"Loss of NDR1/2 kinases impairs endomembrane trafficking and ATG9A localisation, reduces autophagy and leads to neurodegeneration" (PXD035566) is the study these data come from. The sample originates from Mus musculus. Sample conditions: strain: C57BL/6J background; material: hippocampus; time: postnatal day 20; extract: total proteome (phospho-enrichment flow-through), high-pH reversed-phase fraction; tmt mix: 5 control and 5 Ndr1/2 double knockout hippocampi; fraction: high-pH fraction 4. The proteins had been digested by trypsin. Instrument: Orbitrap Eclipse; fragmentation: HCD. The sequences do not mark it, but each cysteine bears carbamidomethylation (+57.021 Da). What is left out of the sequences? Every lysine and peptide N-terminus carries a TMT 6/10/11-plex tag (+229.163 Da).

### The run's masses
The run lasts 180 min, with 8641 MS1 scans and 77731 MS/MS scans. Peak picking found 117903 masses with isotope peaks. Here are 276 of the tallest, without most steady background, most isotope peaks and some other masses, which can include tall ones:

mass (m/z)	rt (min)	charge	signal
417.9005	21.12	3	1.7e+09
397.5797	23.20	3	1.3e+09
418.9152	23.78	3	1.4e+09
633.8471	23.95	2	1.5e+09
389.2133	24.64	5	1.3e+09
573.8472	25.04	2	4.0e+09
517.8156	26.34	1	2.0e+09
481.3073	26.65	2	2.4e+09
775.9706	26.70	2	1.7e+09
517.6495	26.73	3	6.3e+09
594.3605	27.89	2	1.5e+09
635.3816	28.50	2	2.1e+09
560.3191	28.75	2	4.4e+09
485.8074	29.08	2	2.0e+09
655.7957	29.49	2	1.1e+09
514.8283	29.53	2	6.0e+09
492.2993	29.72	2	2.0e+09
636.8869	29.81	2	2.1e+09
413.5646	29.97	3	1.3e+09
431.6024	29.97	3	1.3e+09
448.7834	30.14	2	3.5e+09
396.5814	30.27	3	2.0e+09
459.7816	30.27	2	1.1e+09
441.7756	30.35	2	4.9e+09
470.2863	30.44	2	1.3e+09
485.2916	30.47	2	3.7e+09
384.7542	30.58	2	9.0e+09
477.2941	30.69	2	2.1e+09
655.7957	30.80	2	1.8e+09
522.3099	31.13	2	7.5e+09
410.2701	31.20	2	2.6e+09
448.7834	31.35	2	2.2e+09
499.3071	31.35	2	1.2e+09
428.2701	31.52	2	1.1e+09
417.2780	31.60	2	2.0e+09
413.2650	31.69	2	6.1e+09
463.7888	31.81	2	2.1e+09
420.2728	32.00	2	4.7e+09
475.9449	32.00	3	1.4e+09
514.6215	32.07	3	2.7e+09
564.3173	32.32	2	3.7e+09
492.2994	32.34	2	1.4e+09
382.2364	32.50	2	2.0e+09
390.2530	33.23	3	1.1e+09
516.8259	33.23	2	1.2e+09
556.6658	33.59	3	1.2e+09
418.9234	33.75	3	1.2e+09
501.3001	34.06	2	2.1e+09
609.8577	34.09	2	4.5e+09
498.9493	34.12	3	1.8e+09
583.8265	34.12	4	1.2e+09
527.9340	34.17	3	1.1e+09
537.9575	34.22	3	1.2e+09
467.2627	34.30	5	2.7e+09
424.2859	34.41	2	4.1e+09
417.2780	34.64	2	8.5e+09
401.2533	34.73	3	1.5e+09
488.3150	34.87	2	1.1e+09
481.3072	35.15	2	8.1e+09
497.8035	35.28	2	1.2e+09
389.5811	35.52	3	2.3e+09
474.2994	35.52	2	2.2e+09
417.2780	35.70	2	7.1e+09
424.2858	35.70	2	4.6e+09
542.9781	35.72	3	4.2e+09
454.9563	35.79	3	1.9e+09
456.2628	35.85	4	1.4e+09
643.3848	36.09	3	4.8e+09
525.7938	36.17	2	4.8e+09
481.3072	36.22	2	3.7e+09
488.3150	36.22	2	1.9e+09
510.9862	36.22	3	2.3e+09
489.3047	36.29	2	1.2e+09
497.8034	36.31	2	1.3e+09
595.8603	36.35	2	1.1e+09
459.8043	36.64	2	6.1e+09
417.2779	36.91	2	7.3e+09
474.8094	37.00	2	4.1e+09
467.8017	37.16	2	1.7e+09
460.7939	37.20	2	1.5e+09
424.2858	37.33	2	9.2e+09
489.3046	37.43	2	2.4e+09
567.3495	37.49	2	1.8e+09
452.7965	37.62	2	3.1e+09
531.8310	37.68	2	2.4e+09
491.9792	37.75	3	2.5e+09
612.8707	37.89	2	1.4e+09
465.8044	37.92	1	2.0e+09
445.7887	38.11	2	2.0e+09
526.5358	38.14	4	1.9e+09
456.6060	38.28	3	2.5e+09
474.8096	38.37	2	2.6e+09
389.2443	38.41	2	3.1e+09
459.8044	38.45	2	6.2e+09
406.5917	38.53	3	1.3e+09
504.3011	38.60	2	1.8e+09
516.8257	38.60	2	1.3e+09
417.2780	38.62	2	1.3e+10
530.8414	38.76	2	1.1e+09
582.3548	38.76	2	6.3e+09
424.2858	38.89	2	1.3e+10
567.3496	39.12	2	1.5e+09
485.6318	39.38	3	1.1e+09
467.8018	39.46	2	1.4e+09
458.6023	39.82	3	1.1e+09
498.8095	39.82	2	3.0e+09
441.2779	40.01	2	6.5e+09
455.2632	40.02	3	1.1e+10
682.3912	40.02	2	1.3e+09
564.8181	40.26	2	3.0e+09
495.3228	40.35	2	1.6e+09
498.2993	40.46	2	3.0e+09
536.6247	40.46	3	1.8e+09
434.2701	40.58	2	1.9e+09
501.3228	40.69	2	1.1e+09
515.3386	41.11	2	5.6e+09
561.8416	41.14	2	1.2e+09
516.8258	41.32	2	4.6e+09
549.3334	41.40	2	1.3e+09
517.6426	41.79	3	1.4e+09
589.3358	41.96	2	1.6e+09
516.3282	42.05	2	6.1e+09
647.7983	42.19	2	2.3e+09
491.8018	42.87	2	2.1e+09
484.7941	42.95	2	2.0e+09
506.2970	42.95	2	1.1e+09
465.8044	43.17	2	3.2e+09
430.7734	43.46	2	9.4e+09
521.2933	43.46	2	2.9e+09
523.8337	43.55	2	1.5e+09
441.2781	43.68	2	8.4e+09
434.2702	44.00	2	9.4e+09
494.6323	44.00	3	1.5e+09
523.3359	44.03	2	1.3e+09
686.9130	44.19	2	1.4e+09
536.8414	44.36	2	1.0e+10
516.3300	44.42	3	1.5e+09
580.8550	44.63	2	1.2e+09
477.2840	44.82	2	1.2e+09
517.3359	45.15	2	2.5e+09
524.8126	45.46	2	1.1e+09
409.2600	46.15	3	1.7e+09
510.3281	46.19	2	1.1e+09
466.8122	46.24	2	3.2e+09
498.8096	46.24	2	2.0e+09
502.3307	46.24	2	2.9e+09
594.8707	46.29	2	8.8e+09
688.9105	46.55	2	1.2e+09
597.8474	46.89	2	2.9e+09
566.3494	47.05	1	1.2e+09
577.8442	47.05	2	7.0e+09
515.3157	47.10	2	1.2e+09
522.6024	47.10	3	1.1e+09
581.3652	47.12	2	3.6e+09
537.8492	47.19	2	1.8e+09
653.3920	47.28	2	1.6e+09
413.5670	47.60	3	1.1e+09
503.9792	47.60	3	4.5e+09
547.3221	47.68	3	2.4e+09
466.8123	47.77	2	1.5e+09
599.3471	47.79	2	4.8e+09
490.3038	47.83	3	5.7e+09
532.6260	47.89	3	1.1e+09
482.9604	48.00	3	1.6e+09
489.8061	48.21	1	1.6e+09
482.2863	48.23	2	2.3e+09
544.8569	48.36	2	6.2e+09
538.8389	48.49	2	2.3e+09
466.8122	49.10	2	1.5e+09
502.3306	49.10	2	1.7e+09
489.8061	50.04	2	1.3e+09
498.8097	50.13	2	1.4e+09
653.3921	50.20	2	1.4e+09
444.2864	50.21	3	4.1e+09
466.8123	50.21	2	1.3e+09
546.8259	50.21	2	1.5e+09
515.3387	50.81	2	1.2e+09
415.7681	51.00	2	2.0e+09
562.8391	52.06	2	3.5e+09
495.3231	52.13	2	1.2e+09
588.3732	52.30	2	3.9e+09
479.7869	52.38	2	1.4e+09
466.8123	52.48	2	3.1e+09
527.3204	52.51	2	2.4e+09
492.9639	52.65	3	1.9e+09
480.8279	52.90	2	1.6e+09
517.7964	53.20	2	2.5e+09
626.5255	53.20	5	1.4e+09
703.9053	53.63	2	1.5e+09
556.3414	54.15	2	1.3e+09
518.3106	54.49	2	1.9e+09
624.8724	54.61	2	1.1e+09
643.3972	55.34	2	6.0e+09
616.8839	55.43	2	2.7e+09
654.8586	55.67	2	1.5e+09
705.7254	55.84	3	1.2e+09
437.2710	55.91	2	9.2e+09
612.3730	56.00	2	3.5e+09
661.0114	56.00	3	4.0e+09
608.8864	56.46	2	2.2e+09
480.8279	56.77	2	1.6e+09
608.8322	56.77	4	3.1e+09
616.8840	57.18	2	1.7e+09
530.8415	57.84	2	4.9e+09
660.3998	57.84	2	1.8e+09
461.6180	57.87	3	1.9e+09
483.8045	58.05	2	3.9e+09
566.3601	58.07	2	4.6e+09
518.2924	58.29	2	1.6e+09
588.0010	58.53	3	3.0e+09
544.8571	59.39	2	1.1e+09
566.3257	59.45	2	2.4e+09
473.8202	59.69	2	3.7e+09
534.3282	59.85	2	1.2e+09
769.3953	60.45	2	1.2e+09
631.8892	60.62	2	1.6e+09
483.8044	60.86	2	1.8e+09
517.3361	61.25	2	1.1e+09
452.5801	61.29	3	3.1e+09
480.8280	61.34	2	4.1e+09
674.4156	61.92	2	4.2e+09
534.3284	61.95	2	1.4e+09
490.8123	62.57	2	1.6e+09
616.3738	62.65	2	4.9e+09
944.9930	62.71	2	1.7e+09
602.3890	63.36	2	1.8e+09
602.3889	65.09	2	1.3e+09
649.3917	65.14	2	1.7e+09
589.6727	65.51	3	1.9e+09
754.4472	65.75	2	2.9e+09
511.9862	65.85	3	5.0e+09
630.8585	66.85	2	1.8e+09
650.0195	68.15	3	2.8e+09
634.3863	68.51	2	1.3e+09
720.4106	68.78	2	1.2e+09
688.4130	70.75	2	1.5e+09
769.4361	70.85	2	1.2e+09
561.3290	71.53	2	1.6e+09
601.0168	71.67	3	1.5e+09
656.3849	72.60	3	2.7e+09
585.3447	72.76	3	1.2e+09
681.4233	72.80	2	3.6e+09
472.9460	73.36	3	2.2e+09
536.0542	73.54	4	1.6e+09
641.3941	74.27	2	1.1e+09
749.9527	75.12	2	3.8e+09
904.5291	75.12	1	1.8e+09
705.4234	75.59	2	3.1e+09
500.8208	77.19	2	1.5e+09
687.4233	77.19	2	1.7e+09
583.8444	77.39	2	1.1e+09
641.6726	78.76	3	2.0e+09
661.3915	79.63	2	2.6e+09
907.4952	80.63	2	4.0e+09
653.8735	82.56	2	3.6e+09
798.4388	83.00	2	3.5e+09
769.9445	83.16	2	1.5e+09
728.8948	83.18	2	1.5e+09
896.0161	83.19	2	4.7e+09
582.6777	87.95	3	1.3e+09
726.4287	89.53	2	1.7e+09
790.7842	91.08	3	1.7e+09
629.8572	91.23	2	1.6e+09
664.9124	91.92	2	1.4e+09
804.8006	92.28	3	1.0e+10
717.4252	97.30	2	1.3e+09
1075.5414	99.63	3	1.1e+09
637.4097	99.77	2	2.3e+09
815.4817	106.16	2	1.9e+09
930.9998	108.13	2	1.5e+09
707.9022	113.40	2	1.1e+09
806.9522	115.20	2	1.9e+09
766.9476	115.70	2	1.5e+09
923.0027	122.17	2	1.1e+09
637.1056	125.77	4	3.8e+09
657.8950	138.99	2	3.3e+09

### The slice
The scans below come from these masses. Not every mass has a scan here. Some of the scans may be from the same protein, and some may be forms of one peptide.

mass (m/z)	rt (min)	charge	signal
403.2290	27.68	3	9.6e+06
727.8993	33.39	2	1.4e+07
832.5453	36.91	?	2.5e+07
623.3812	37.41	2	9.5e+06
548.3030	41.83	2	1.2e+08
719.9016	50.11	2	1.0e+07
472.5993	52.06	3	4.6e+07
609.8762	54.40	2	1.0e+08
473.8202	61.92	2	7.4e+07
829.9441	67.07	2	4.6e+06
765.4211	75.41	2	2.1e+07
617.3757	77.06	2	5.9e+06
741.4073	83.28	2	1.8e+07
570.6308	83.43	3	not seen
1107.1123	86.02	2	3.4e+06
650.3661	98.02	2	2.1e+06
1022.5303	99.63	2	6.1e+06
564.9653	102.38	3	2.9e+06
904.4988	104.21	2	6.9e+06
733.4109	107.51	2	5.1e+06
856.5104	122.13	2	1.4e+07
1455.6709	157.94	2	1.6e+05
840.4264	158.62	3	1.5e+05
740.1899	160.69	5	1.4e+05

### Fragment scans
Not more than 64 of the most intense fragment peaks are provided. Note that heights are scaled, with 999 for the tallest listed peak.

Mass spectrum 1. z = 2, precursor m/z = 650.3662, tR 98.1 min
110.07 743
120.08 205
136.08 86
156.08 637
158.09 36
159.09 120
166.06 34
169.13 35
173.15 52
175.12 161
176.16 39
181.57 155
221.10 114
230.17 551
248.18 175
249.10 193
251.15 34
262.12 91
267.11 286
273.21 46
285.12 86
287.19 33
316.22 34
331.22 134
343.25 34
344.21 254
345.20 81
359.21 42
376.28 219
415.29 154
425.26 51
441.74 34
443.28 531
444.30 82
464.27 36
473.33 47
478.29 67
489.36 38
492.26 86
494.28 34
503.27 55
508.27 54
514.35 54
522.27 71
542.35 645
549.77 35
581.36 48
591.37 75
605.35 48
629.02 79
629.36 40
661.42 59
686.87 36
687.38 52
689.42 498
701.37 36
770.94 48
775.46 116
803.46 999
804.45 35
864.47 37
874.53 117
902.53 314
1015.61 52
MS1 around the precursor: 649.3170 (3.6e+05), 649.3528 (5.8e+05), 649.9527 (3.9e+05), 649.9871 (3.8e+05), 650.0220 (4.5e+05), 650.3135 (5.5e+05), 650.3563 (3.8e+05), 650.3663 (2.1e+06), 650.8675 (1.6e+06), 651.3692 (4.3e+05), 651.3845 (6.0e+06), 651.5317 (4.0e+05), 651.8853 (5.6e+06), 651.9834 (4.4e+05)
Explained peaks: {"y1 +H": 156.08, "y2 +E": 285.12, "b1 +N": 344.21, "b2 +V": 443.28, "b3 +V": 542.35, "b4 +F": 689.42, "b5 +N": 803.46, "b6 +V": 902.53, "b7 +I": 1015.61, "y2-H2O": 267.11, "a1": 316.22, "a2": 415.29, "a3": 514.35, "a4": 661.42, "a5": 775.46, "a6": 874.53, "int FN": 262.12, "immonium H": 110.07, "immonium F": 120.08, "tag ion": 230.17}
Candidate: NVVFNVIEH, probability 99%
Protein: Synaptosomal-associated protein 47 (Snap47, Q8R570)

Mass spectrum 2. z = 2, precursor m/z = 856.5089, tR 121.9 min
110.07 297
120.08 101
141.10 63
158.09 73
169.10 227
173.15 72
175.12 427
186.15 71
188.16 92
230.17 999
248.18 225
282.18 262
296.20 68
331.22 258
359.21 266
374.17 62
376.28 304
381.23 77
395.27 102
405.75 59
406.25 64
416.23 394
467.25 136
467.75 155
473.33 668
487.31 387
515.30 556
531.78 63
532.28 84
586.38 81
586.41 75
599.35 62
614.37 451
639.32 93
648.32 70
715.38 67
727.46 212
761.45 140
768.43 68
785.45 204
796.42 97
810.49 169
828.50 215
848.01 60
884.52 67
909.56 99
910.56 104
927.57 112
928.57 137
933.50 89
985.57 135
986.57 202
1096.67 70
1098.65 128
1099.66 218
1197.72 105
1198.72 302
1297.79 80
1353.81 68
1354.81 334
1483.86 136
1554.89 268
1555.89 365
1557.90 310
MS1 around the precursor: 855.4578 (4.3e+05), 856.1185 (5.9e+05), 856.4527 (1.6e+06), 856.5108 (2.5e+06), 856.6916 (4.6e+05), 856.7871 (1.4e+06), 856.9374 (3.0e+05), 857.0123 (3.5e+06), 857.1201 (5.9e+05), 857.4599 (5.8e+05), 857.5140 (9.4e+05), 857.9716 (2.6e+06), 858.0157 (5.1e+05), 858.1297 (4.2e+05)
Explained peaks: {"y1 +R": 175.12, "y7": 785.45, "y8 +V": 884.52, "y9 +T": 985.57, "y10 +I": 1098.65, "y11 +V": 1197.72, "y13 +GV": 1353.81, "b1 +E": 359.21, "b2 +G": 416.23, "b3 +V": 515.30, "b4 +V": 614.37, "b5 +I": 727.46, "b6 +T": 828.50, "b7 +V": 927.57, "y1-NH3": 158.09, "y3-NH3": 374.17, "y7-NH3": 768.43, "b6-H2O": 810.49, "b7-H2O": 909.56, "a1": 331.22, "a3": 487.31, "a4": 586.38, "int PAI": 282.18, "int PAII": 395.27, "tag ion": 230.17, "b7-H2O+i": 910.56}
Candidate: EGVVITVPAIISER, probability 99%
Protein: Synaptosomal-associated protein 47 (Snap47, Q8R570)

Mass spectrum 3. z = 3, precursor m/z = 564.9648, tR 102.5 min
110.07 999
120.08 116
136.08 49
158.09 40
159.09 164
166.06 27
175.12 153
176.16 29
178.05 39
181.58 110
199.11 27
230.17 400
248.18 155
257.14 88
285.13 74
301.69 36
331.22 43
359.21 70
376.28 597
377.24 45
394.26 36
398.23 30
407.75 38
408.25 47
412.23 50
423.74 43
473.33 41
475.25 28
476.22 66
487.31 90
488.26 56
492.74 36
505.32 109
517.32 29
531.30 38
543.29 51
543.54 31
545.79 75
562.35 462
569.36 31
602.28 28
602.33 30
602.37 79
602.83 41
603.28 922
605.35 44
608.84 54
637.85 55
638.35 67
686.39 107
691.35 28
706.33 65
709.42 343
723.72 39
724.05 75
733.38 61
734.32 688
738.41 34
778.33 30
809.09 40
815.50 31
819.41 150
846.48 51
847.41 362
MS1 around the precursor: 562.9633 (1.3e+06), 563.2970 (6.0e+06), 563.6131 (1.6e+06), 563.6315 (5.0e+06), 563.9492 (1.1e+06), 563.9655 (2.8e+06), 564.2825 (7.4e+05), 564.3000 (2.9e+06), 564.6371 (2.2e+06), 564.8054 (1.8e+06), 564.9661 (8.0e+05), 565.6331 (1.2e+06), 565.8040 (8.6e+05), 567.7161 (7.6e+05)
Explained peaks: {"y1 +K": 376.28, "y2 +W": 562.35, "y3 +F": 709.42, "y4 +H": 846.48, "y4^2": 423.74, "b1 +E": 359.21, "b2 +E": 488.26, "b3 +D": 603.28, "b4 +M": 734.32, "b5 +I": 847.41, "b6^2 +H": 492.74, "a1": 331.22, "a4": 706.33, "a5": 819.41, "int HF-CO": 257.14, "int HF": 285.13, "immonium H": 110.07, "immonium F": 120.08, "immonium W": 159.09, "tag ion": 230.17}
Candidate: EEDMIHFWK, probability 99%
Protein: NMDA receptor synaptonuclear signaling and neuronal migration factor (Nsmf, Q99NF2)

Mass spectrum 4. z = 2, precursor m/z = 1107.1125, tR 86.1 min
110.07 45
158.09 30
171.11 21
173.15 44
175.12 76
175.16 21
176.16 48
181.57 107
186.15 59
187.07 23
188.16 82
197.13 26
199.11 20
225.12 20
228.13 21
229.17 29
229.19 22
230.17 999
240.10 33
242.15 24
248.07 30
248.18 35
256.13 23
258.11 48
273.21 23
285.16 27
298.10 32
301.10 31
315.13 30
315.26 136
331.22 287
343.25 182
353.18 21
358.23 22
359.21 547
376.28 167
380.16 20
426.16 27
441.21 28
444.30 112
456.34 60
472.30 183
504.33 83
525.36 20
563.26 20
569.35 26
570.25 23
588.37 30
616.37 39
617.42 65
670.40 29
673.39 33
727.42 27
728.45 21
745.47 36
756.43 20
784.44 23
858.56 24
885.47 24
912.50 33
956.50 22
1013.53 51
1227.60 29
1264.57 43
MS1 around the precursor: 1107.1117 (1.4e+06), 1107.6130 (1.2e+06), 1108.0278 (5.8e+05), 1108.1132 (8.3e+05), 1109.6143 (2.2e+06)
Explained peaks: {"y1 +K": 376.28, "y2 +Q": 504.33, "y3 +L": 617.42, "y4 +Q": 745.47, "y5 +L": 858.56, "b1 +E": 359.21, "b2 +L": 472.30, "b3 +P": 569.35, "b4 +T": 670.40, "b5 +G": 727.42, "b6 +G": 784.44, "b7 +Q": 912.50, "b10 +EGE": 1227.60, "y4-NH3": 728.45, "a1": 331.22, "a2": 444.30, "int PTG": 256.13, "int GQE": 315.13, "int PTGGQ": 441.21, "int PTGGQE": 570.25, "tag ion": 230.17}
Candidate: ELPTGGQEGEQLQLQK, probability 99%
Protein: Synaptosomal-associated protein 47 (Snap47, Q8R570)

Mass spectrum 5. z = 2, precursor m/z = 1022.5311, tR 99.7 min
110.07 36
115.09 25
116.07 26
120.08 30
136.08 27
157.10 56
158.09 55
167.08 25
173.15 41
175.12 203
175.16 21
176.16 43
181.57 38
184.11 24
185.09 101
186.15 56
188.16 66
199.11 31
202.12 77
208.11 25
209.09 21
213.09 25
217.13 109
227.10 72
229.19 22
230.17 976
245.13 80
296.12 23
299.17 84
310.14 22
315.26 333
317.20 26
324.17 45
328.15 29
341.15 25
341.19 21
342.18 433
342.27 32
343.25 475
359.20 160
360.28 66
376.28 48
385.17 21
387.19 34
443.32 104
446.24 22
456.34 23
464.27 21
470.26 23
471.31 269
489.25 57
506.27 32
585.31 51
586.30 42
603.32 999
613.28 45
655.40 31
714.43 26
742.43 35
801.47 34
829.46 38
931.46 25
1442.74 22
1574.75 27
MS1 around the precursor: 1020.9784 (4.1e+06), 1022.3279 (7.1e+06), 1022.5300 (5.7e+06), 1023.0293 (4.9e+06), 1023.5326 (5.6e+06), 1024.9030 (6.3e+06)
Explained peaks: {"y1 +R": 175.12, "y3 +PS": 359.20, "y4 +F": 506.27, "y5 +P": 603.32, "b1 +L": 343.25, "b2 +Q": 471.31, "b4 +PS": 655.40, "b5 +S": 742.43, "b6 +S": 829.46, "y1-NH3": 158.09, "y2-NH3": 245.13, "y3-H2O": 341.19, "y3-NH3": 342.18, "y4-NH3": 489.25, "y5-H2O": 585.31, "y5-NH3": 586.30, "a1": 315.26, "a2": 443.32, "a5": 714.43, "a6": 801.47, "int PS-CO": 157.10, "int PS-H2O": 167.08, "int PS": 185.09, "int PE-CO": 199.11, "int PE-H2O": 209.09, "int DP": 213.09, "int PE": 227.10, "int PET-H2O": 310.14, "int PET": 328.15, "int PETG": 385.17, "int TGLD": 387.19, "int PETGLD": 613.28, "immonium F": 120.08, "tag ion": 230.17}
Candidate: LQPSSSPETGLDPFPSR, probability 99%
Protein: Ataxin-2-like protein (Atxn2l, Q7TQH0)

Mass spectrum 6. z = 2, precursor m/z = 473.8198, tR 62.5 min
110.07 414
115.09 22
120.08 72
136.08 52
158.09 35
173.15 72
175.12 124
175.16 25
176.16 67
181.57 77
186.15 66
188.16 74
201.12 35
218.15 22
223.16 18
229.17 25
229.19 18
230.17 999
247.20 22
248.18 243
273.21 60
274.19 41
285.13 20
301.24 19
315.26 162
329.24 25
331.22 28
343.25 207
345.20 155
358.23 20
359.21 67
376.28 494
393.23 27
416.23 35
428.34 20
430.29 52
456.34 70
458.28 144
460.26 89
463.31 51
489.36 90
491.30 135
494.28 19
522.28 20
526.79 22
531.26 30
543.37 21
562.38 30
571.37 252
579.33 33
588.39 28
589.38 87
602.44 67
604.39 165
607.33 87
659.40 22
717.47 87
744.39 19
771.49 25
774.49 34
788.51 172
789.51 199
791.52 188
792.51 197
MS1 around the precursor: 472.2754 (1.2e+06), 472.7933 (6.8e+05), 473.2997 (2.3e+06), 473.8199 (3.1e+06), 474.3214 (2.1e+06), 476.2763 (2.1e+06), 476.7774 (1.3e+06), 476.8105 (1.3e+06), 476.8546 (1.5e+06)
Explained peaks: none
Candidate: no confident match

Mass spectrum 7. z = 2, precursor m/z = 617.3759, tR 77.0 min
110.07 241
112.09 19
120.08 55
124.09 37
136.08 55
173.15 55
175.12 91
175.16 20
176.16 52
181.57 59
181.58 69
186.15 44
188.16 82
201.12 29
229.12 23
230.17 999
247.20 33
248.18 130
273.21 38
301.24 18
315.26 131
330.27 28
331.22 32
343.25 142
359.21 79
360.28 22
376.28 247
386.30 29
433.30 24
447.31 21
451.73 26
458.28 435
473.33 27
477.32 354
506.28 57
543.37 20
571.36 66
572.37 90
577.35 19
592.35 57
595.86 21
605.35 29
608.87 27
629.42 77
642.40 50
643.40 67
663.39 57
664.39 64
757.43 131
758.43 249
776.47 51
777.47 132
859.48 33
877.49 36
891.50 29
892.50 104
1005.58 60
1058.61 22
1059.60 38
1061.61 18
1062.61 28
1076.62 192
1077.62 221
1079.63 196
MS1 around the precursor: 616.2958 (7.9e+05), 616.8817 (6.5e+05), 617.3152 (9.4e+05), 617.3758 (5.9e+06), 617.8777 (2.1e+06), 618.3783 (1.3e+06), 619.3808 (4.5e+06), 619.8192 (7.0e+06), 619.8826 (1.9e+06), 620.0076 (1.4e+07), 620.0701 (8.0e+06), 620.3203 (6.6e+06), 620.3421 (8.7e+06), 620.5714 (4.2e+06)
Explained peaks: {"y1 +K": 376.28, "y2 +T": 477.32, "y3 +D": 592.35, "y4 +A": 663.39, "y5 +L": 776.47, "y6 +D": 891.50, "b1 +L": 343.25, "b2 +D": 458.28, "b3 +L": 571.36, "b4 +A": 642.40, "b5 +D": 757.43, "a1": 315.26, "a3": 543.37, "tag ion": 230.17}
Candidate: LDLADTK, probability 99%
Protein: Retinol dehydrogenase 11 (Rdh11, Q9QYF1)

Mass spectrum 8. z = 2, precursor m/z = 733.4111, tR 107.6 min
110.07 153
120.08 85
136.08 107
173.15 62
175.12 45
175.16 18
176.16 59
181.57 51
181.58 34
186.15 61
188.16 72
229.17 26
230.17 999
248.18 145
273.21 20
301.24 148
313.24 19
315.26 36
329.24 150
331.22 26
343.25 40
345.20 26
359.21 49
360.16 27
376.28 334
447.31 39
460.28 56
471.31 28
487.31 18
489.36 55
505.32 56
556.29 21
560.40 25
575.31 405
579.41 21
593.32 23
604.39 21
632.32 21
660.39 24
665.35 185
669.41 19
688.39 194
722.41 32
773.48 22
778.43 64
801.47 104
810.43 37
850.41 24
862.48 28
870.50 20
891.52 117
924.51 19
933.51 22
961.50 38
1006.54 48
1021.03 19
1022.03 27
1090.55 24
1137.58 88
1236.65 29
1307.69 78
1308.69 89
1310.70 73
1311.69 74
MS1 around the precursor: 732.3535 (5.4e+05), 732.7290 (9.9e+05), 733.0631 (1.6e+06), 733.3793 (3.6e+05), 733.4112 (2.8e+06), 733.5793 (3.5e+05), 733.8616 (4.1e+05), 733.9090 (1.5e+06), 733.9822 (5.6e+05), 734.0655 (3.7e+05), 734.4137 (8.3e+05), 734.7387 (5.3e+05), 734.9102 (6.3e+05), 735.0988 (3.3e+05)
Explained peaks: {"y1 +K": 376.28, "y2 +E": 505.32, "y3 +C": 665.35, "y4 +I": 778.43, "y5 +L": 891.52, "y6 +D": 1006.54, "y7 +M": 1137.58, "b1 +V": 329.24, "b2 +M": 460.28, "b3 +D": 575.31, "b4 +L": 688.39, "b5 +I": 801.47, "b6 +C": 961.50, "b7 +E": 1090.55, "y2-H2O": 487.31, "a1": 301.24, "a4": 660.39, "a5": 773.48, "a6": 933.51, "int MDL": 360.16, "tag ion": 230.17}
Candidate: VMDLICEK, probability 99%
Protein: Ankyrin repeat and MYND domain-containing protein 2 (Ankmy2, Q3TPE9)

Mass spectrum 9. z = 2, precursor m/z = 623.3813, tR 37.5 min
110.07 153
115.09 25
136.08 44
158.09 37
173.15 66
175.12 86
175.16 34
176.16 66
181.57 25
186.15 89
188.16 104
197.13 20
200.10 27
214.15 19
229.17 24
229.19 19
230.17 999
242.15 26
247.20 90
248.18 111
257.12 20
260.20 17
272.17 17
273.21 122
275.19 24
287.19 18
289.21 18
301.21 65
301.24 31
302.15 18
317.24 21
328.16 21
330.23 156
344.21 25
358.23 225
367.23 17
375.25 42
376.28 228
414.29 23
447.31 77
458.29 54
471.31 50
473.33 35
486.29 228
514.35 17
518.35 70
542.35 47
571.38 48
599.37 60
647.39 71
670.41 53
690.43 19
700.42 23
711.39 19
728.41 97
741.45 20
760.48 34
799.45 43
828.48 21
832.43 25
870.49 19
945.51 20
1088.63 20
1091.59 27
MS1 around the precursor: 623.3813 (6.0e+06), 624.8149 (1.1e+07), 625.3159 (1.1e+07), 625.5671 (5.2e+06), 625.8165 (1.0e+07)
Explained peaks: {"y1 +K": 376.28, "y2 +A": 447.31, "y3 +A": 518.35, "y4 +E": 647.39, "y5 +I": 760.48, "b1 +Q": 358.23, "b2 +Q": 486.29, "b3 +I": 599.37, "b4 +E": 728.41, "b5 +A": 799.45, "b6 +A": 870.49, "b4-NH3": 711.39, "a1": 330.23, "a2": 458.29, "a3": 571.38, "a4": 700.42, "tag ion": 230.17}
Candidate: QQIEAAK, probability 99%
Protein: Ankyrin repeat and MYND domain-containing protein 2 (Ankmy2, Q3TPE9)

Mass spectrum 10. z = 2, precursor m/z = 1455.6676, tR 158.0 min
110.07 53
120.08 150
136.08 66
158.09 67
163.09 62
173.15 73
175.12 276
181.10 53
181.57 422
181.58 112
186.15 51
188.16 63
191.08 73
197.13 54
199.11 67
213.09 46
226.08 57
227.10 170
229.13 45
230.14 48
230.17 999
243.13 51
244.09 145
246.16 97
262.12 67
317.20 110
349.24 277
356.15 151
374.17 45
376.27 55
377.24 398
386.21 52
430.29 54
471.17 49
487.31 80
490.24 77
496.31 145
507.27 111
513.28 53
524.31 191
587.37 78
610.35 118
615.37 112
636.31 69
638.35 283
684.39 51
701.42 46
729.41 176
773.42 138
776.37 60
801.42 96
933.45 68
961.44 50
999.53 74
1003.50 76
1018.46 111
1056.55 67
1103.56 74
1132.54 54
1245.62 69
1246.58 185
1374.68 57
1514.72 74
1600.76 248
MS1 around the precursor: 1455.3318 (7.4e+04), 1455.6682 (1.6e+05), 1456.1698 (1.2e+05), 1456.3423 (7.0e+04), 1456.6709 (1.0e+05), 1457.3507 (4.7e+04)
Explained peaks: {"y1 +R": 175.12, "y2 +A": 246.16, "y4 +NF": 507.27, "y5 +E": 636.31, "b1 +F": 377.24, "b2 +F": 524.31, "b3 +N": 638.35, "b4 +Y": 801.42, "b5 +C": 961.44, "b6 +G": 1018.46, "b8 +LD": 1246.58, "y1-NH3": 158.09, "y2-NH3": 229.13, "y4-NH3": 490.24, "y7-CH4SO": 776.37, "y9-CH4SO": 1003.50, "y10-CH4SO": 1132.54, "y11-CH4SO": 1245.62, "y14-CH4SO": 1600.76, "a1": 349.24, "a2": 496.31, "a3": 610.35, "a4": 773.42, "a5": 933.45, "int PEE": 356.15, "int DPEE": 471.17, "immonium F": 120.08, "immonium Y": 136.08, "tag ion": 230.17}
Candidate: FFNYCGLDPEELENLGM(ox)ENFAR, probability 99%
Protein: Protein FAM110B (Fam110b, Q8C739)

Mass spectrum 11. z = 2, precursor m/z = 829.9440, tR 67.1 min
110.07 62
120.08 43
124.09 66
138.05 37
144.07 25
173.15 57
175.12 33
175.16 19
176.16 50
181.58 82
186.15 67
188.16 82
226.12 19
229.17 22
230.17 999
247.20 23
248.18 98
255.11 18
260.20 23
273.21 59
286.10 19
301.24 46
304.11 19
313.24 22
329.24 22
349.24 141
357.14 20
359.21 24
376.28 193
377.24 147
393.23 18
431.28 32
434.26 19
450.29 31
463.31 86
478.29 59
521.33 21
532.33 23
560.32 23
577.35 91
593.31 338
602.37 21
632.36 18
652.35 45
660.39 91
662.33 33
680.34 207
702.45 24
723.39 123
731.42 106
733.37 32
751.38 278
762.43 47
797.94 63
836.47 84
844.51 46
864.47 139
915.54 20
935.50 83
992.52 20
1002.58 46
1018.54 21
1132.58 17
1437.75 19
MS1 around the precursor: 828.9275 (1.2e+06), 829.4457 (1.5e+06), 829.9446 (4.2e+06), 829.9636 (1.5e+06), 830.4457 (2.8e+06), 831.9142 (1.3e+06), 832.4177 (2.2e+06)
Explained peaks: {"y1 +K": 376.28, "y2 +S": 463.31, "y3 +N": 577.35, "b1 +F": 377.24, "b2 +T": 478.29, "b3 +D": 593.31, "b4 +S": 680.34, "b5 +A": 751.38, "b6 +I": 864.47, "b7 +A": 935.50, "y3-NH3": 560.32, "y4-CH4SO": 660.39, "y5-CH4SO": 731.42, "y6-CH4SO": 844.51, "y7-CH4SO": 915.54, "y8-CH4SO": 1002.58, "b4-H2O": 662.33, "b5-H2O": 733.37, "b8-CH4SO": 1018.54, "b9-CH4SO": 1132.58, "a1": 349.24, "a2": 450.29, "a4": 652.35, "a5": 723.39, "a6": 836.47, "p-CH4SO^2": 797.94, "int TDS-H2O": 286.10, "int TDS": 304.11, "immonium F": 120.08, "tag ion": 230.17}
Candidate: FTDSAIAM(ox)NSK, probability 99%
Protein: Ataxin-2-like protein (Atxn2l, Q7TQH0)

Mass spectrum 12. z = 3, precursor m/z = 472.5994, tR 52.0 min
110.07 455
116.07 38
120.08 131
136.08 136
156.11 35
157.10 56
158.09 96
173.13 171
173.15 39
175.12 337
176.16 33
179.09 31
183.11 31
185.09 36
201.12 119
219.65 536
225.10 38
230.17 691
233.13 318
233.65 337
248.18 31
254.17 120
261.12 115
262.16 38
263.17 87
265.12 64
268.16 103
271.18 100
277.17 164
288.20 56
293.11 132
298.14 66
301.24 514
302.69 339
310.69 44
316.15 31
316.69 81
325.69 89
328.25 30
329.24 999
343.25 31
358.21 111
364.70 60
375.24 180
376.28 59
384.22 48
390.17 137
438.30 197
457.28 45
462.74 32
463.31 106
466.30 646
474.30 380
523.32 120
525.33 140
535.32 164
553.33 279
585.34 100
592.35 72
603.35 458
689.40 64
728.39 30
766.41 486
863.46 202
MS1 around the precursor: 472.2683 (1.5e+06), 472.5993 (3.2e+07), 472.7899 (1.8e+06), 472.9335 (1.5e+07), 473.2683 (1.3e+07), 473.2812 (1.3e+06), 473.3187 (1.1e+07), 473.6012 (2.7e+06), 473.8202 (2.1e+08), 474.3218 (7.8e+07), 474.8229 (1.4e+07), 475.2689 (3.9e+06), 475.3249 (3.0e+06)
Explained peaks: {"y1 +R": 175.12, "y2 +I": 288.20, "y3 +S": 375.24, "y4 +V": 474.30, "y5 +E": 603.35, "y6 +Y": 766.41, "y7 +P": 863.46, "b1 +V": 329.24, "b2 +H": 466.30, "b2^2": 233.65, "b3 +S": 553.33, "b3^2": 277.17, "b4^2 +P": 325.69, "y1-NH3": 158.09, "y2-NH3": 271.18, "y3-NH3": 358.21, "y4-NH3": 457.28, "y5-H2O": 585.34, "b3-H2O": 535.32, "b3-H2O^2": 268.16, "b4-H2O^2": 316.69, "b6-H2O^2": 462.74, "a1": 301.24, "a2": 438.30, "a3": 525.33, "int SP-CO": 157.10, "int SI-CO": 173.13, "int SI-H2O": 183.11, "int SP": 185.09, "int SI": 201.12, "int HS": 225.10, "int PY-CO": 233.13, "int PY": 261.12, "int YE-CO": 265.12, "int YE": 293.11, "int EVS-H2O": 298.14, "int EVS": 316.15, "int PYE": 390.17, "immonium H": 110.07, "immonium Y": 136.08, "tag ion": 230.17}
Candidate: VHSPYEVSIR, probability 99%
Protein: Synaptosomal-associated protein 47 (Snap47, Q8R570)

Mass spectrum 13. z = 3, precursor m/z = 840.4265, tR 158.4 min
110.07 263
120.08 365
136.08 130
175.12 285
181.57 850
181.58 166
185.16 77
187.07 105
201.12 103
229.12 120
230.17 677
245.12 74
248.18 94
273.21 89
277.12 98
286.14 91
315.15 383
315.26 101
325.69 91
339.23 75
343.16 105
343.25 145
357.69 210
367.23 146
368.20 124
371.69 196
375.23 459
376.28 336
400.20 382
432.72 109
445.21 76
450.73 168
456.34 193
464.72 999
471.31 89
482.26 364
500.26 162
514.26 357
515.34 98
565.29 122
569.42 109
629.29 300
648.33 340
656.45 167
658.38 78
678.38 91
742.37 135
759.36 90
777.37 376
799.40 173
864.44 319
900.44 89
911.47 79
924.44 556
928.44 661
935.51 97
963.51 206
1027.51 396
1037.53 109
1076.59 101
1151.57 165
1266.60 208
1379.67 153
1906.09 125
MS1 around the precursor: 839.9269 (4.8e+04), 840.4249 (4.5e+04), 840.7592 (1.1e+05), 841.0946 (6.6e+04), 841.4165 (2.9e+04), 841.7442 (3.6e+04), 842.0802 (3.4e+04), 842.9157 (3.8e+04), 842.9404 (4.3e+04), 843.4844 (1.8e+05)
Explained peaks: {"y1 +R": 175.12, "y3 +LS": 375.23, "y6 +ASD": 648.33, "y7 +E": 777.37, "y8 +F": 924.44, "y9 +L": 1037.53, "y10 +N": 1151.57, "y11 +D": 1266.60, "y12 +L": 1379.67, "b1 +H": 367.23, "b2 +D": 482.26, "b3 +M(ox)": 629.29, "b3^2": 315.15, "b4 +I": 742.37, "b4^2": 371.69, "b5 +G": 799.40, "b5^2": 400.20, "b6 +E": 928.44, "b6^2": 464.72, "b7 +V": 1027.51, "b7^2": 514.26, "y2-NH3": 245.12, "y7-H2O": 759.36, "b3-CH4SO": 565.29, "b4-CH4SO": 678.38, "b6-CH4SO": 864.44, "b7-CH4SO": 963.51, "b8-CH4SO": 1076.59, "a1": 339.23, "a6": 900.44, "int GE": 187.07, "int LS": 201.12, "int EV": 229.12, "int FE": 277.12, "int GEV": 286.14, "int LDN": 343.16, "immonium H": 110.07, "immonium F": 120.08, "tag ion": 230.17}
Candidate: HDM(ox)IGEVILDNLFEASDLSR, probability 99%
Protein: Synaptotagmin-6 (Syt6, Q9R0N8)

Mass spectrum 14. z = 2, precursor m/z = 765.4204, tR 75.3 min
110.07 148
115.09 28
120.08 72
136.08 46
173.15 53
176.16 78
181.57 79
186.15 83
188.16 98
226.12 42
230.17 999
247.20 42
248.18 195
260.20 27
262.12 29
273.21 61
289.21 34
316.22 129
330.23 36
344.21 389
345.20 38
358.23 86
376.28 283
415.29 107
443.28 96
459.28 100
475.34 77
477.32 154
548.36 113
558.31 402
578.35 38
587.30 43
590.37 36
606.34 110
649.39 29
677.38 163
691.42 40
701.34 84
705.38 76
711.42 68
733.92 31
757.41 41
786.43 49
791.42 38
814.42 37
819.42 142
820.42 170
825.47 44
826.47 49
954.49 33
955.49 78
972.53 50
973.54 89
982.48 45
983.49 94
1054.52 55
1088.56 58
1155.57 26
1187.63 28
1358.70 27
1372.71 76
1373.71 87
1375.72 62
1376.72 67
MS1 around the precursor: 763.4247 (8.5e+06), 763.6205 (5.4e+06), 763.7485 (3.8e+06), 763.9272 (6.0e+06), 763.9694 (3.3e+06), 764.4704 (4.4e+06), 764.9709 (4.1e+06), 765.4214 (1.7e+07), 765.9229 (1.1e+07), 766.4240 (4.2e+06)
Explained peaks: {"y1 +K": 376.28, "y2 +T": 477.32, "y3 +A": 548.36, "y4 +Y": 711.42, "y5 +N": 825.47, "y6 +F": 972.53, "b1 +N": 344.21, "b2 +V": 443.28, "b3 +D": 558.31, "b4 +F": 705.38, "b5 +N": 819.42, "b6 +Y": 982.48, "a1": 316.22, "a2": 415.29, "a4": 677.38, "a5": 791.42, "a6": 954.49, "immonium F": 120.08, "immonium Y": 136.08, "tag ion": 230.17}
Candidate: NVDFNYATK, probability 99%
Protein: Ataxin-2-like protein (Atxn2l, Q7TQH0)

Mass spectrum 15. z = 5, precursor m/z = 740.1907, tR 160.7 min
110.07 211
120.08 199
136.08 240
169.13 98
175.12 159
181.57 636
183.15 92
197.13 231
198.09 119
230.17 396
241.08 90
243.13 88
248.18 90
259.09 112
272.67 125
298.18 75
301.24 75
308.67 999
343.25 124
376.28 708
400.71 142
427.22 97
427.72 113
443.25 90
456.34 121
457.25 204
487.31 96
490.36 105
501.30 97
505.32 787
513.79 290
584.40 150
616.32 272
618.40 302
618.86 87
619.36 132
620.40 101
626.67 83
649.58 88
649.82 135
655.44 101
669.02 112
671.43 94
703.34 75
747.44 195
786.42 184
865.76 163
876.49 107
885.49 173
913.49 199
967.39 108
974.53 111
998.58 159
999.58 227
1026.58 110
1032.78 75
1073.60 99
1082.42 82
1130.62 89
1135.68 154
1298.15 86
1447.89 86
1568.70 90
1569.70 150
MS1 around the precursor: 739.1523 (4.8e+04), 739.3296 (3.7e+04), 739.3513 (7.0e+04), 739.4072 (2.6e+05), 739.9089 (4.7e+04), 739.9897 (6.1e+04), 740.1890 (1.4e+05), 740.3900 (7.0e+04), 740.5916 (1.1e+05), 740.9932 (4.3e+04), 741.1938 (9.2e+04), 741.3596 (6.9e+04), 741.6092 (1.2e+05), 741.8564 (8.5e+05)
Explained peaks: {"y1 +K": 376.28, "y2 +E": 505.32, "y3 +I": 618.40, "y4 +E": 747.44, "y5 +E": 876.49, "b2 +RD": 501.30, "b3 +D": 616.32, "b3^2": 308.67, "b5^2 +PS": 400.71, "b6 +I": 913.49, "b6^2": 457.25, "b7 +I": 1026.58, "b7^2": 513.79, "b9^2 +PI": 618.86, "y2-H2O": 487.31, "a7": 998.58, "int EE-H2O": 241.08, "int LE": 243.13, "int EE": 259.09, "int PSI": 298.18, "immonium H": 110.07, "immonium F": 120.08, "immonium Y": 136.08, "tag ion": 230.17, "b9^2+i": 619.36, "a7+i": 999.58}
Candidate: RDDPSIIPILYDHEHATFEDILEEIEK picked at isotope +1, probability 90%
Protein: NMDA receptor synaptonuclear signaling and neuronal migration factor (Nsmf, Q99NF2)

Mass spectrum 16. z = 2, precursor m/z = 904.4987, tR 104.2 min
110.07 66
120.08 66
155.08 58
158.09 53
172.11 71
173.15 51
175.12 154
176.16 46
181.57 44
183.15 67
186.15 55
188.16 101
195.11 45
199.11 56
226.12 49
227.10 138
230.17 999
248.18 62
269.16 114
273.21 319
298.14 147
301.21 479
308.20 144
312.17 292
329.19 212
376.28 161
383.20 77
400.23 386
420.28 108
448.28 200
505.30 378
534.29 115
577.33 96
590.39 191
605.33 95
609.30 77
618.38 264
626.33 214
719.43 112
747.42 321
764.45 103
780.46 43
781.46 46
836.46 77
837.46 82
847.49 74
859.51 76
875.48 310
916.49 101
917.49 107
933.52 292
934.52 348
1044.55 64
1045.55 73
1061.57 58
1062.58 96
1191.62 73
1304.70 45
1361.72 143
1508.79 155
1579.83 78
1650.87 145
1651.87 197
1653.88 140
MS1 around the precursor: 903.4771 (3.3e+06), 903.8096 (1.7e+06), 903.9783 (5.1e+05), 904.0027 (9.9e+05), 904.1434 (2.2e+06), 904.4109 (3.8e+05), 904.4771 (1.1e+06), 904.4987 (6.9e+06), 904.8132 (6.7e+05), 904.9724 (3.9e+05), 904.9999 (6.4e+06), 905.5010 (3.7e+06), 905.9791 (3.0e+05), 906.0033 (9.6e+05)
Explained peaks: {"y1 +R": 175.12, "y3 +PG": 329.19, "y4 +A": 400.23, "y6 +PE": 626.33, "y8 +PL": 836.46, "y9 +P": 933.52, "y10 +Q": 1061.57, "b1 +A": 301.21, "b2 +F": 448.28, "b3 +G": 505.30, "b4 +L": 618.38, "b5 +E": 747.42, "b6 +Q": 875.48, "y1-NH3": 158.09, "y3-NH3": 312.17, "y4-NH3": 383.20, "y6-NH3": 609.30, "y9-NH3": 916.49, "y10-NH3": 1044.55, "a1": 273.21, "a2": 420.28, "a4": 590.39, "a5": 719.43, "a6": 847.49, "int PG": 155.08, "int PP": 195.11, "int PE-CO": 199.11, "int QP": 226.12, "int PE": 227.10, "int PEA": 298.14, "int PPL": 308.20, "int PPLPE": 534.29, "int PPLPEA": 605.33, "immonium F": 120.08, "tag ion": 230.17, "y8+i": 837.46, "y9-NH3+i": 917.49, "y10-NH3+i": 1045.55}
Candidate: AFGLEQPPLPEAPGR, probability 99%
Protein: NMDA receptor synaptonuclear signaling and neuronal migration factor (Nsmf, Q99NF2)

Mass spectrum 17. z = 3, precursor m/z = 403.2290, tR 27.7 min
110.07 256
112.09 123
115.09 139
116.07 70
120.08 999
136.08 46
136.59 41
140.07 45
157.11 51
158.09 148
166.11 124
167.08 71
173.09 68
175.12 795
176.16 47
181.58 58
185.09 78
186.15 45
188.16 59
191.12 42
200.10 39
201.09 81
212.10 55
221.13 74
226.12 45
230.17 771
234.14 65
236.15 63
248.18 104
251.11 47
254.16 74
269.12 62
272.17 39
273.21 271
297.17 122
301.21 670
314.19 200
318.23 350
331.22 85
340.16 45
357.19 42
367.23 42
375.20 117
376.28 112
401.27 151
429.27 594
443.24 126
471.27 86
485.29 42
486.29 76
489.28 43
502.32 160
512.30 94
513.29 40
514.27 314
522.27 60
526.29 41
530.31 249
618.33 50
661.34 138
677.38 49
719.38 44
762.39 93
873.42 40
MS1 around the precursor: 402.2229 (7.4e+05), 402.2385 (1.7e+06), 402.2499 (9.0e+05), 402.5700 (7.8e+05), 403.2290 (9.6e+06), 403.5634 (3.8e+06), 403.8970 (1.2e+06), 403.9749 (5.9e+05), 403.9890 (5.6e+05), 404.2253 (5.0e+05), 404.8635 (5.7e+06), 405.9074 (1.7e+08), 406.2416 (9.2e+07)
Explained peaks: {"y1 +R": 175.12, "y2 +R": 331.22, "y2^2": 166.11, "b1 +A": 301.21, "b2 +Q": 429.27, "b3 +T": 530.31, "b4 +F": 677.38, "y1-H2O": 157.11, "y1-NH3": 158.09, "y2-NH3": 314.19, "y3-NH3": 443.24, "y4-NH3": 514.27, "y5-NH3": 661.34, "y6-NH3": 762.39, "b3-H2O": 512.30, "b3-NH3": 513.29, "a1": 273.21, "a2": 401.27, "a3": 502.32, "int AE-CO": 173.09, "int AE": 201.09, "int AER": 357.19, "immonium R-NH3": 112.09, "immonium F": 120.08, "tag ion": 230.17}
Candidate: AQTFAERR, probability 99%
Protein: NMDA receptor synaptonuclear signaling and neuronal migration factor (Nsmf, Q99NF2)

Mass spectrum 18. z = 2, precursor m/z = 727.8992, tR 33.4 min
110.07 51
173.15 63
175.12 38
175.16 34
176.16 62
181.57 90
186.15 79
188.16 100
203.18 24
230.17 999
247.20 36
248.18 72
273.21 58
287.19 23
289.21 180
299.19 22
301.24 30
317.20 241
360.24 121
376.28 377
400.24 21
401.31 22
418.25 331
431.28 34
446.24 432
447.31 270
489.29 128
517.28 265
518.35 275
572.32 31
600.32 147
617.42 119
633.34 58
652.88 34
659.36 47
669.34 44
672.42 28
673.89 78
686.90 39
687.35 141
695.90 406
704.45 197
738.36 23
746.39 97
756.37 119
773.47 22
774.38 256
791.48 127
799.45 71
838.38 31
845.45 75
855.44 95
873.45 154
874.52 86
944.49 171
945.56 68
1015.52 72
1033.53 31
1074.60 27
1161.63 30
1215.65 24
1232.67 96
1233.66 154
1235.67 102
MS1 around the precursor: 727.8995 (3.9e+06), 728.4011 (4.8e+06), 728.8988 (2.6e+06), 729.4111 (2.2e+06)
Explained peaks: {"y1 +K": 376.28, "y2 +A": 447.31, "y3 +A": 518.35, "y4 +V": 617.42, "y5 +S": 704.45, "y6 +S": 791.48, "b1 +S": 317.20, "b2 +E": 446.24, "b3 +A": 517.28, "b6 +M(ox)SS": 838.38, "y6-H2O": 773.47, "y7-CH4SO": 874.52, "y8-CH4SO": 945.56, "y9-CH4SO": 1074.60, "b4-CH4SO": 600.32, "b5-CH4SO": 687.35, "b6-CH4SO": 774.38, "b7-CH4SO": 873.45, "b8-CH4SO": 944.49, "b9-CH4SO": 1015.52, "a1": 289.21, "a2": 418.25, "a3": 489.29, "p-CH4SO^2": 695.90, "tag ion": 230.17}
Candidate: SEAM(ox)SSVAAK, probability 99%
Protein: NMDA receptor synaptonuclear signaling and neuronal migration factor (Nsmf, Q99NF2)

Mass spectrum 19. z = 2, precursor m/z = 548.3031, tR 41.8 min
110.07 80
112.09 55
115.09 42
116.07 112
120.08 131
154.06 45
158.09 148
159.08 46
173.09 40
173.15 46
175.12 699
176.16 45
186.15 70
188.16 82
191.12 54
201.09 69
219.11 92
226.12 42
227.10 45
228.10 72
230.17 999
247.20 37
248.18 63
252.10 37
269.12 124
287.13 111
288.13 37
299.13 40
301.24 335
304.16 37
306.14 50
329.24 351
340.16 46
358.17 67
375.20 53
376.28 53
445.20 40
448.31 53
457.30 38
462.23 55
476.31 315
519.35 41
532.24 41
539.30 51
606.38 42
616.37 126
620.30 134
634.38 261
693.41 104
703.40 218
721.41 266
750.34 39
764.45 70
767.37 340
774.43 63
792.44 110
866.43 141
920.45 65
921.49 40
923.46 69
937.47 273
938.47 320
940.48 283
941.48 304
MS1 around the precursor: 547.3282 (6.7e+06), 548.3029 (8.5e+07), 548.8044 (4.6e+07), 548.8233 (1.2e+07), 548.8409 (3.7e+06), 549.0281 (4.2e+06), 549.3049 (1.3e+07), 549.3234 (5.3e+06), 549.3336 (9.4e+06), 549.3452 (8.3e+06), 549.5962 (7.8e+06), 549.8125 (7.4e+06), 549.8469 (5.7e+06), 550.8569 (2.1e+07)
Explained peaks: {"y1 +R": 175.12, "y2 +E": 304.16, "y3 +A": 375.20, "y4 +S": 462.23, "y6 +AS": 620.30, "y7 +F": 767.37, "b1 +V": 329.24, "b2 +F": 476.31, "b4 +AS": 634.38, "b5 +S": 721.41, "b6 +A": 792.44, "b7 +E": 921.49, "y1-NH3": 158.09, "y2-NH3": 287.13, "y3-NH3": 358.17, "y4-NH3": 445.20, "y5-NH3": 532.24, "y7-NH3": 750.34, "b4-H2O": 616.37, "b5-H2O": 703.40, "b6-H2O": 774.43, "a1": 301.24, "a2": 448.31, "a3": 519.35, "a4": 606.38, "a5": 693.41, "a6": 764.45, "p-H2O^2": 539.30, "int AS": 159.08, "int AE-CO": 173.09, "int FA-CO": 191.12, "int AE": 201.09, "int FA": 219.11, "int FAS-H2O": 288.13, "int FAS": 306.14, "immonium R-NH3": 112.09, "immonium F": 120.08, "tag ion": 230.17}
Candidate: VFASSAER, probability 99%
Protein: Synaptosomal-associated protein 47 (Snap47, Q8R570)

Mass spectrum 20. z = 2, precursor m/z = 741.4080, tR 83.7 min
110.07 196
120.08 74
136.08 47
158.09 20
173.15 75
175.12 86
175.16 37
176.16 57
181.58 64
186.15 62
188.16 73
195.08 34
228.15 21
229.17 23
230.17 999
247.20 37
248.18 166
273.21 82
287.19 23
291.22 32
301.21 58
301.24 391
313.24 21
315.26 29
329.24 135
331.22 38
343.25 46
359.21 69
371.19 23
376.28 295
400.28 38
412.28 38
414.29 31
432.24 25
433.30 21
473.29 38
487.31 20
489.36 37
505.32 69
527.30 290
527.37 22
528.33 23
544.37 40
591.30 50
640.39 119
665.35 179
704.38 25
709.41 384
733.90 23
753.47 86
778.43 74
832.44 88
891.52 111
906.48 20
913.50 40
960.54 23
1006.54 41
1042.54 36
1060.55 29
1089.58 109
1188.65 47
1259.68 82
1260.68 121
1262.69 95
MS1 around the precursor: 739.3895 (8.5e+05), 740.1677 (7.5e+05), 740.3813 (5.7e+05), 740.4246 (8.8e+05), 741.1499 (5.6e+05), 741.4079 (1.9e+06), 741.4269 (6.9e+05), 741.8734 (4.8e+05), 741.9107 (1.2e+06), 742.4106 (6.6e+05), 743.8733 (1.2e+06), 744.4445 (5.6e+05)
Against scan 8, this peptide measures about 15.99 Da heavier. The peaks in common include that scan's b1, y1, y2, y3, y4, y5 and y6. Shifted by that mass: scan 8's b3 to 591.30, b4 to 704.38.
Explained peaks: {"y1 +K": 376.28, "y2 +E": 505.32, "y3 +C": 665.35, "y4 +I": 778.43, "y5 +L": 891.52, "y6 +D": 1006.54, "b1 +V": 329.24, "b3 +M(ox)D": 591.30, "b4 +L": 704.38, "y2-H2O": 487.31, "y7-CH4SO": 1089.58, "b2-CH4SO": 412.28, "b3-CH4SO": 527.30, "b4-CH4SO": 640.39, "b5-CH4SO": 753.47, "b6-CH4SO": 913.50, "b7-CH4SO": 1042.54, "a1": 301.24, "p-CH4SO^2": 709.41, "tag ion": 230.17}
Candidate: VM(ox)DLICEK, probability 99%
Protein: Ankyrin repeat and MYND domain-containing protein 2 (Ankmy2, Q3TPE9)

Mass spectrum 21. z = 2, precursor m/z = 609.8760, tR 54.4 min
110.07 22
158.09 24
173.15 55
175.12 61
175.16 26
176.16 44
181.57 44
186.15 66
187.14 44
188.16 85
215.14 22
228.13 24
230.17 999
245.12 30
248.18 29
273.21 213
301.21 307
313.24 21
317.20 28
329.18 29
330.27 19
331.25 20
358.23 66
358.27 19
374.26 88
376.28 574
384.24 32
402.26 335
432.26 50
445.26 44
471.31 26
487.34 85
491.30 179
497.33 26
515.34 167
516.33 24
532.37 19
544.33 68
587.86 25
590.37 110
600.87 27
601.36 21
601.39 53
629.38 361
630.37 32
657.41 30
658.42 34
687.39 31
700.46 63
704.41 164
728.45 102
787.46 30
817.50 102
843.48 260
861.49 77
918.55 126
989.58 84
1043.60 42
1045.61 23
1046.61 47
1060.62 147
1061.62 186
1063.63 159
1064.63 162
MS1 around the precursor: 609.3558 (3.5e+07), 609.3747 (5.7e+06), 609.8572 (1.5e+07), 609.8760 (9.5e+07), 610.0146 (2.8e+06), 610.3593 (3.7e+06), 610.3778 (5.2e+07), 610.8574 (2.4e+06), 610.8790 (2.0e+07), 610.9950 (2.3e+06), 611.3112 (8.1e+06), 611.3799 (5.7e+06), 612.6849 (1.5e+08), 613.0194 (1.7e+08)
Explained peaks: {"y1 +K": 376.28, "y2 +D": 491.30, "y3 +V": 590.37, "y4 +N": 704.41, "y5 +L": 817.50, "y6 +T": 918.55, "b1 +A": 301.21, "b2 +T": 402.26, "b3 +L": 515.34, "b4 +N": 629.38, "b5 +V": 728.45, "b6 +D": 843.48, "y1-H2O": 358.27, "y4-NH3": 687.39, "b2-H2O": 384.24, "b3-H2O": 497.33, "a1": 273.21, "a2": 374.26, "a3": 487.34, "a4": 601.39, "a5": 700.46, "p-H2O^2": 600.87, "p-NH3^2": 601.36, "int TL-CO": 187.14, "int TL": 215.14, "int LN": 228.13, "int TLN": 329.18, "tag ion": 230.17}
Candidate: ATLNVDK, probability 99%
Protein: Synaptosomal-associated protein 47 (Snap47, Q8R570)
Another precursor seems to contribute: SQVIEGISR, 2+, precursor 609.36. Ions: y1 175.12, y4 432.26, b2 445.26, b3 544.33, b4 657.41, b8 1043.60

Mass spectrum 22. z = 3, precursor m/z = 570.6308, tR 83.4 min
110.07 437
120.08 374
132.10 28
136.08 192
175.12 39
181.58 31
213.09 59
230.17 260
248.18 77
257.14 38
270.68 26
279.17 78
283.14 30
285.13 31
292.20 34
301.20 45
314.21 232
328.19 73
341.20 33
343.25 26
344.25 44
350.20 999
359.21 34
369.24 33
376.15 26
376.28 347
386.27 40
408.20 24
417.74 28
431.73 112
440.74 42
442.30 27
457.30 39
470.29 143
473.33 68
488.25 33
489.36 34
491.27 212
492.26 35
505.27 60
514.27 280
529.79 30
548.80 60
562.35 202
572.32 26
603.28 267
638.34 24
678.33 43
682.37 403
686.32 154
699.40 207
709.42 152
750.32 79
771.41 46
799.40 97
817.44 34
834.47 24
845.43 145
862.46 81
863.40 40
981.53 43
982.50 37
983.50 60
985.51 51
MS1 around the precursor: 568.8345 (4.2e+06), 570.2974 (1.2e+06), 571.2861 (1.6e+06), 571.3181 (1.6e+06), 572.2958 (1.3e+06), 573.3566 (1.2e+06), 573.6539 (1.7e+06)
Explained peaks: {"y1 +K": 376.28, "y2 +W": 562.35, "y3 +F": 709.42, "b1 +E": 359.21, "b2 +E": 488.25, "b3 +D": 603.28, "b4 +M(ox)": 750.32, "b5 +I": 863.40, "b4-CH4SO": 686.32, "b5-CH4SO": 799.40, "int DM(ox)I": 376.15, "immonium H": 110.07, "immonium F": 120.08, "tag ion": 230.17}
Candidate: EEDM(ox)IHFWK picked at isotope +1, probability 99%
Protein: NMDA receptor synaptonuclear signaling and neuronal migration factor (Nsmf, Q99NF2)

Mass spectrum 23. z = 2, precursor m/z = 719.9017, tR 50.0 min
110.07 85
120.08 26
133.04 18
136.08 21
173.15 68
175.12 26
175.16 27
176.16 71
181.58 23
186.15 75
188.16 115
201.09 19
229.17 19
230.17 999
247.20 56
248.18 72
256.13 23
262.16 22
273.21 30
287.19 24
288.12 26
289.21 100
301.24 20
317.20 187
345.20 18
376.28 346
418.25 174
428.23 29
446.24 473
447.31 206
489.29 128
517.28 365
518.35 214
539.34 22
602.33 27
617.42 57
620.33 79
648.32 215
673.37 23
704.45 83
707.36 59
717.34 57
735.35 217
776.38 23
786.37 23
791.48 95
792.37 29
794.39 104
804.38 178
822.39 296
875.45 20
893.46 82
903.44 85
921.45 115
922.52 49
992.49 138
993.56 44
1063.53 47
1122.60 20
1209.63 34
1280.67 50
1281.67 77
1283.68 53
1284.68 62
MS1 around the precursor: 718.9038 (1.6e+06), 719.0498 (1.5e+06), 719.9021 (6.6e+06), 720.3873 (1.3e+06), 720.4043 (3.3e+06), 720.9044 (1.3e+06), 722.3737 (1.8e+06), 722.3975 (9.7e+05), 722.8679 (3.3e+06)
Relative to scan 18, this peptide measures about 15.99 Da lighter. Shared peaks include that scan's b2, b3, y1, y2, y3, y4, y5 and y6. Moved by the same mass: that scan's b6 to 822.39.
Explained peaks: {"y1 +K": 376.28, "y2 +A": 447.31, "y3 +A": 518.35, "y4 +V": 617.42, "y5 +S": 704.45, "y6 +S": 791.48, "y7 +M": 922.52, "y8 +A": 993.56, "y9 +E": 1122.60, "b1 +S": 317.20, "b2 +E": 446.24, "b3 +A": 517.28, "b4 +M": 648.32, "b5 +S": 735.35, "b6 +S": 822.39, "b7 +V": 921.45, "b8 +A": 992.49, "b9 +A": 1063.53, "b2-H2O": 428.23, "b5-H2O": 717.34, "b6-H2O": 804.38, "b7-H2O": 903.44, "a1": 289.21, "a2": 418.25, "a3": 489.29, "a4": 620.33, "a5": 707.36, "a6": 794.39, "a7": 893.46, "int EA": 201.09, "tag ion": 230.17}
Candidate: SEAMSSVAAK, probability 99%
Protein: NMDA receptor synaptonuclear signaling and neuronal migration factor (Nsmf, Q99NF2)

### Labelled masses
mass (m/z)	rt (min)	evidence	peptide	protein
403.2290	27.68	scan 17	AQTFAERR	Nsmf
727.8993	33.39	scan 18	SEAM(ox)SSVAAK	Nsmf
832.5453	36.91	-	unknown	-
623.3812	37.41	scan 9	QQIEAAK	Ankmy2
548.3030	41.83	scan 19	VFASSAER	Snap47
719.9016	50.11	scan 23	SEAMSSVAAK	Nsmf
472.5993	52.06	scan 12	VHSPYEVSIR	Snap47
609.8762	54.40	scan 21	ATLNVDK	Snap47
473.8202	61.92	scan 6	unknown	-
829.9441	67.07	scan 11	FTDSAIAM(ox)NSK	Atxn2l
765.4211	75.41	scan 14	NVDFNYATK	Atxn2l
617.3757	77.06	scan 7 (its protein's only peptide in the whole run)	LDLADTK	Rdh11 (rests on one peptide)
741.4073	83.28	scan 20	VM(ox)DLICEK	Ankmy2
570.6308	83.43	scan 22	EEDM(ox)IHFWK picked at isotope +1	Nsmf
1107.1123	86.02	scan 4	ELPTGGQEGEQLQLQK	Snap47
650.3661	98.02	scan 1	NVVFNVIEH	Snap47
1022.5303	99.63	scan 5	LQPSSSPETGLDPFPSR	Atxn2l
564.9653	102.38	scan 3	EEDMIHFWK	Nsmf
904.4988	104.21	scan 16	AFGLEQPPLPEAPGR	Nsmf
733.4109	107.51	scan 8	VMDLICEK	Ankmy2
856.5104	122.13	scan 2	EGVVITVPAIISER	Snap47
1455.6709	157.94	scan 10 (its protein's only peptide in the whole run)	FFNYCGLDPEELENLGM(ox)ENFAR	Fam110b (rests on one peptide)
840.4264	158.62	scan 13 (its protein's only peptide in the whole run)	HDM(ox)IGEVILDNLFEASDLSR	Syt6 (rests on one peptide)
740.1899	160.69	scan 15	RDDPSIIPILYDHEHATFEDILEEIEK picked at isotope +1	Nsmf

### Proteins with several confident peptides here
- Scans 1, 2, 4, 12, 19 and 21: 6 peptides of Synaptosomal-associated protein 47 (Snap47, Q8R570). These scans cover residues 88-96, 206-219, 259-268, 314-321, 335-350 and 398-404 of its 413 residues.
- Scans 3, 15, 16, 17, 18, 22 and 23: 5 peptides of NMDA receptor synaptonuclear signaling and neuronal migration factor (Nsmf, Q99NF2). These scans cover residues 13-22, 183-197, 278-285, 369-395 and 436-444 of its 532 residues.
- Scans 5, 11 and 14: 3 peptides of Ataxin-2-like protein (Atxn2l, Q7TQH0). These scans cover residues 195-203, 206-216 and 557-573 of its 1049 residues.
- Scans 8, 9 and 20: 2 peptides of Ankyrin repeat and MYND domain-containing protein 2 (Ankmy2, Q3TPE9). These scans cover residues 200-207 and 367-373 of its 440 residues.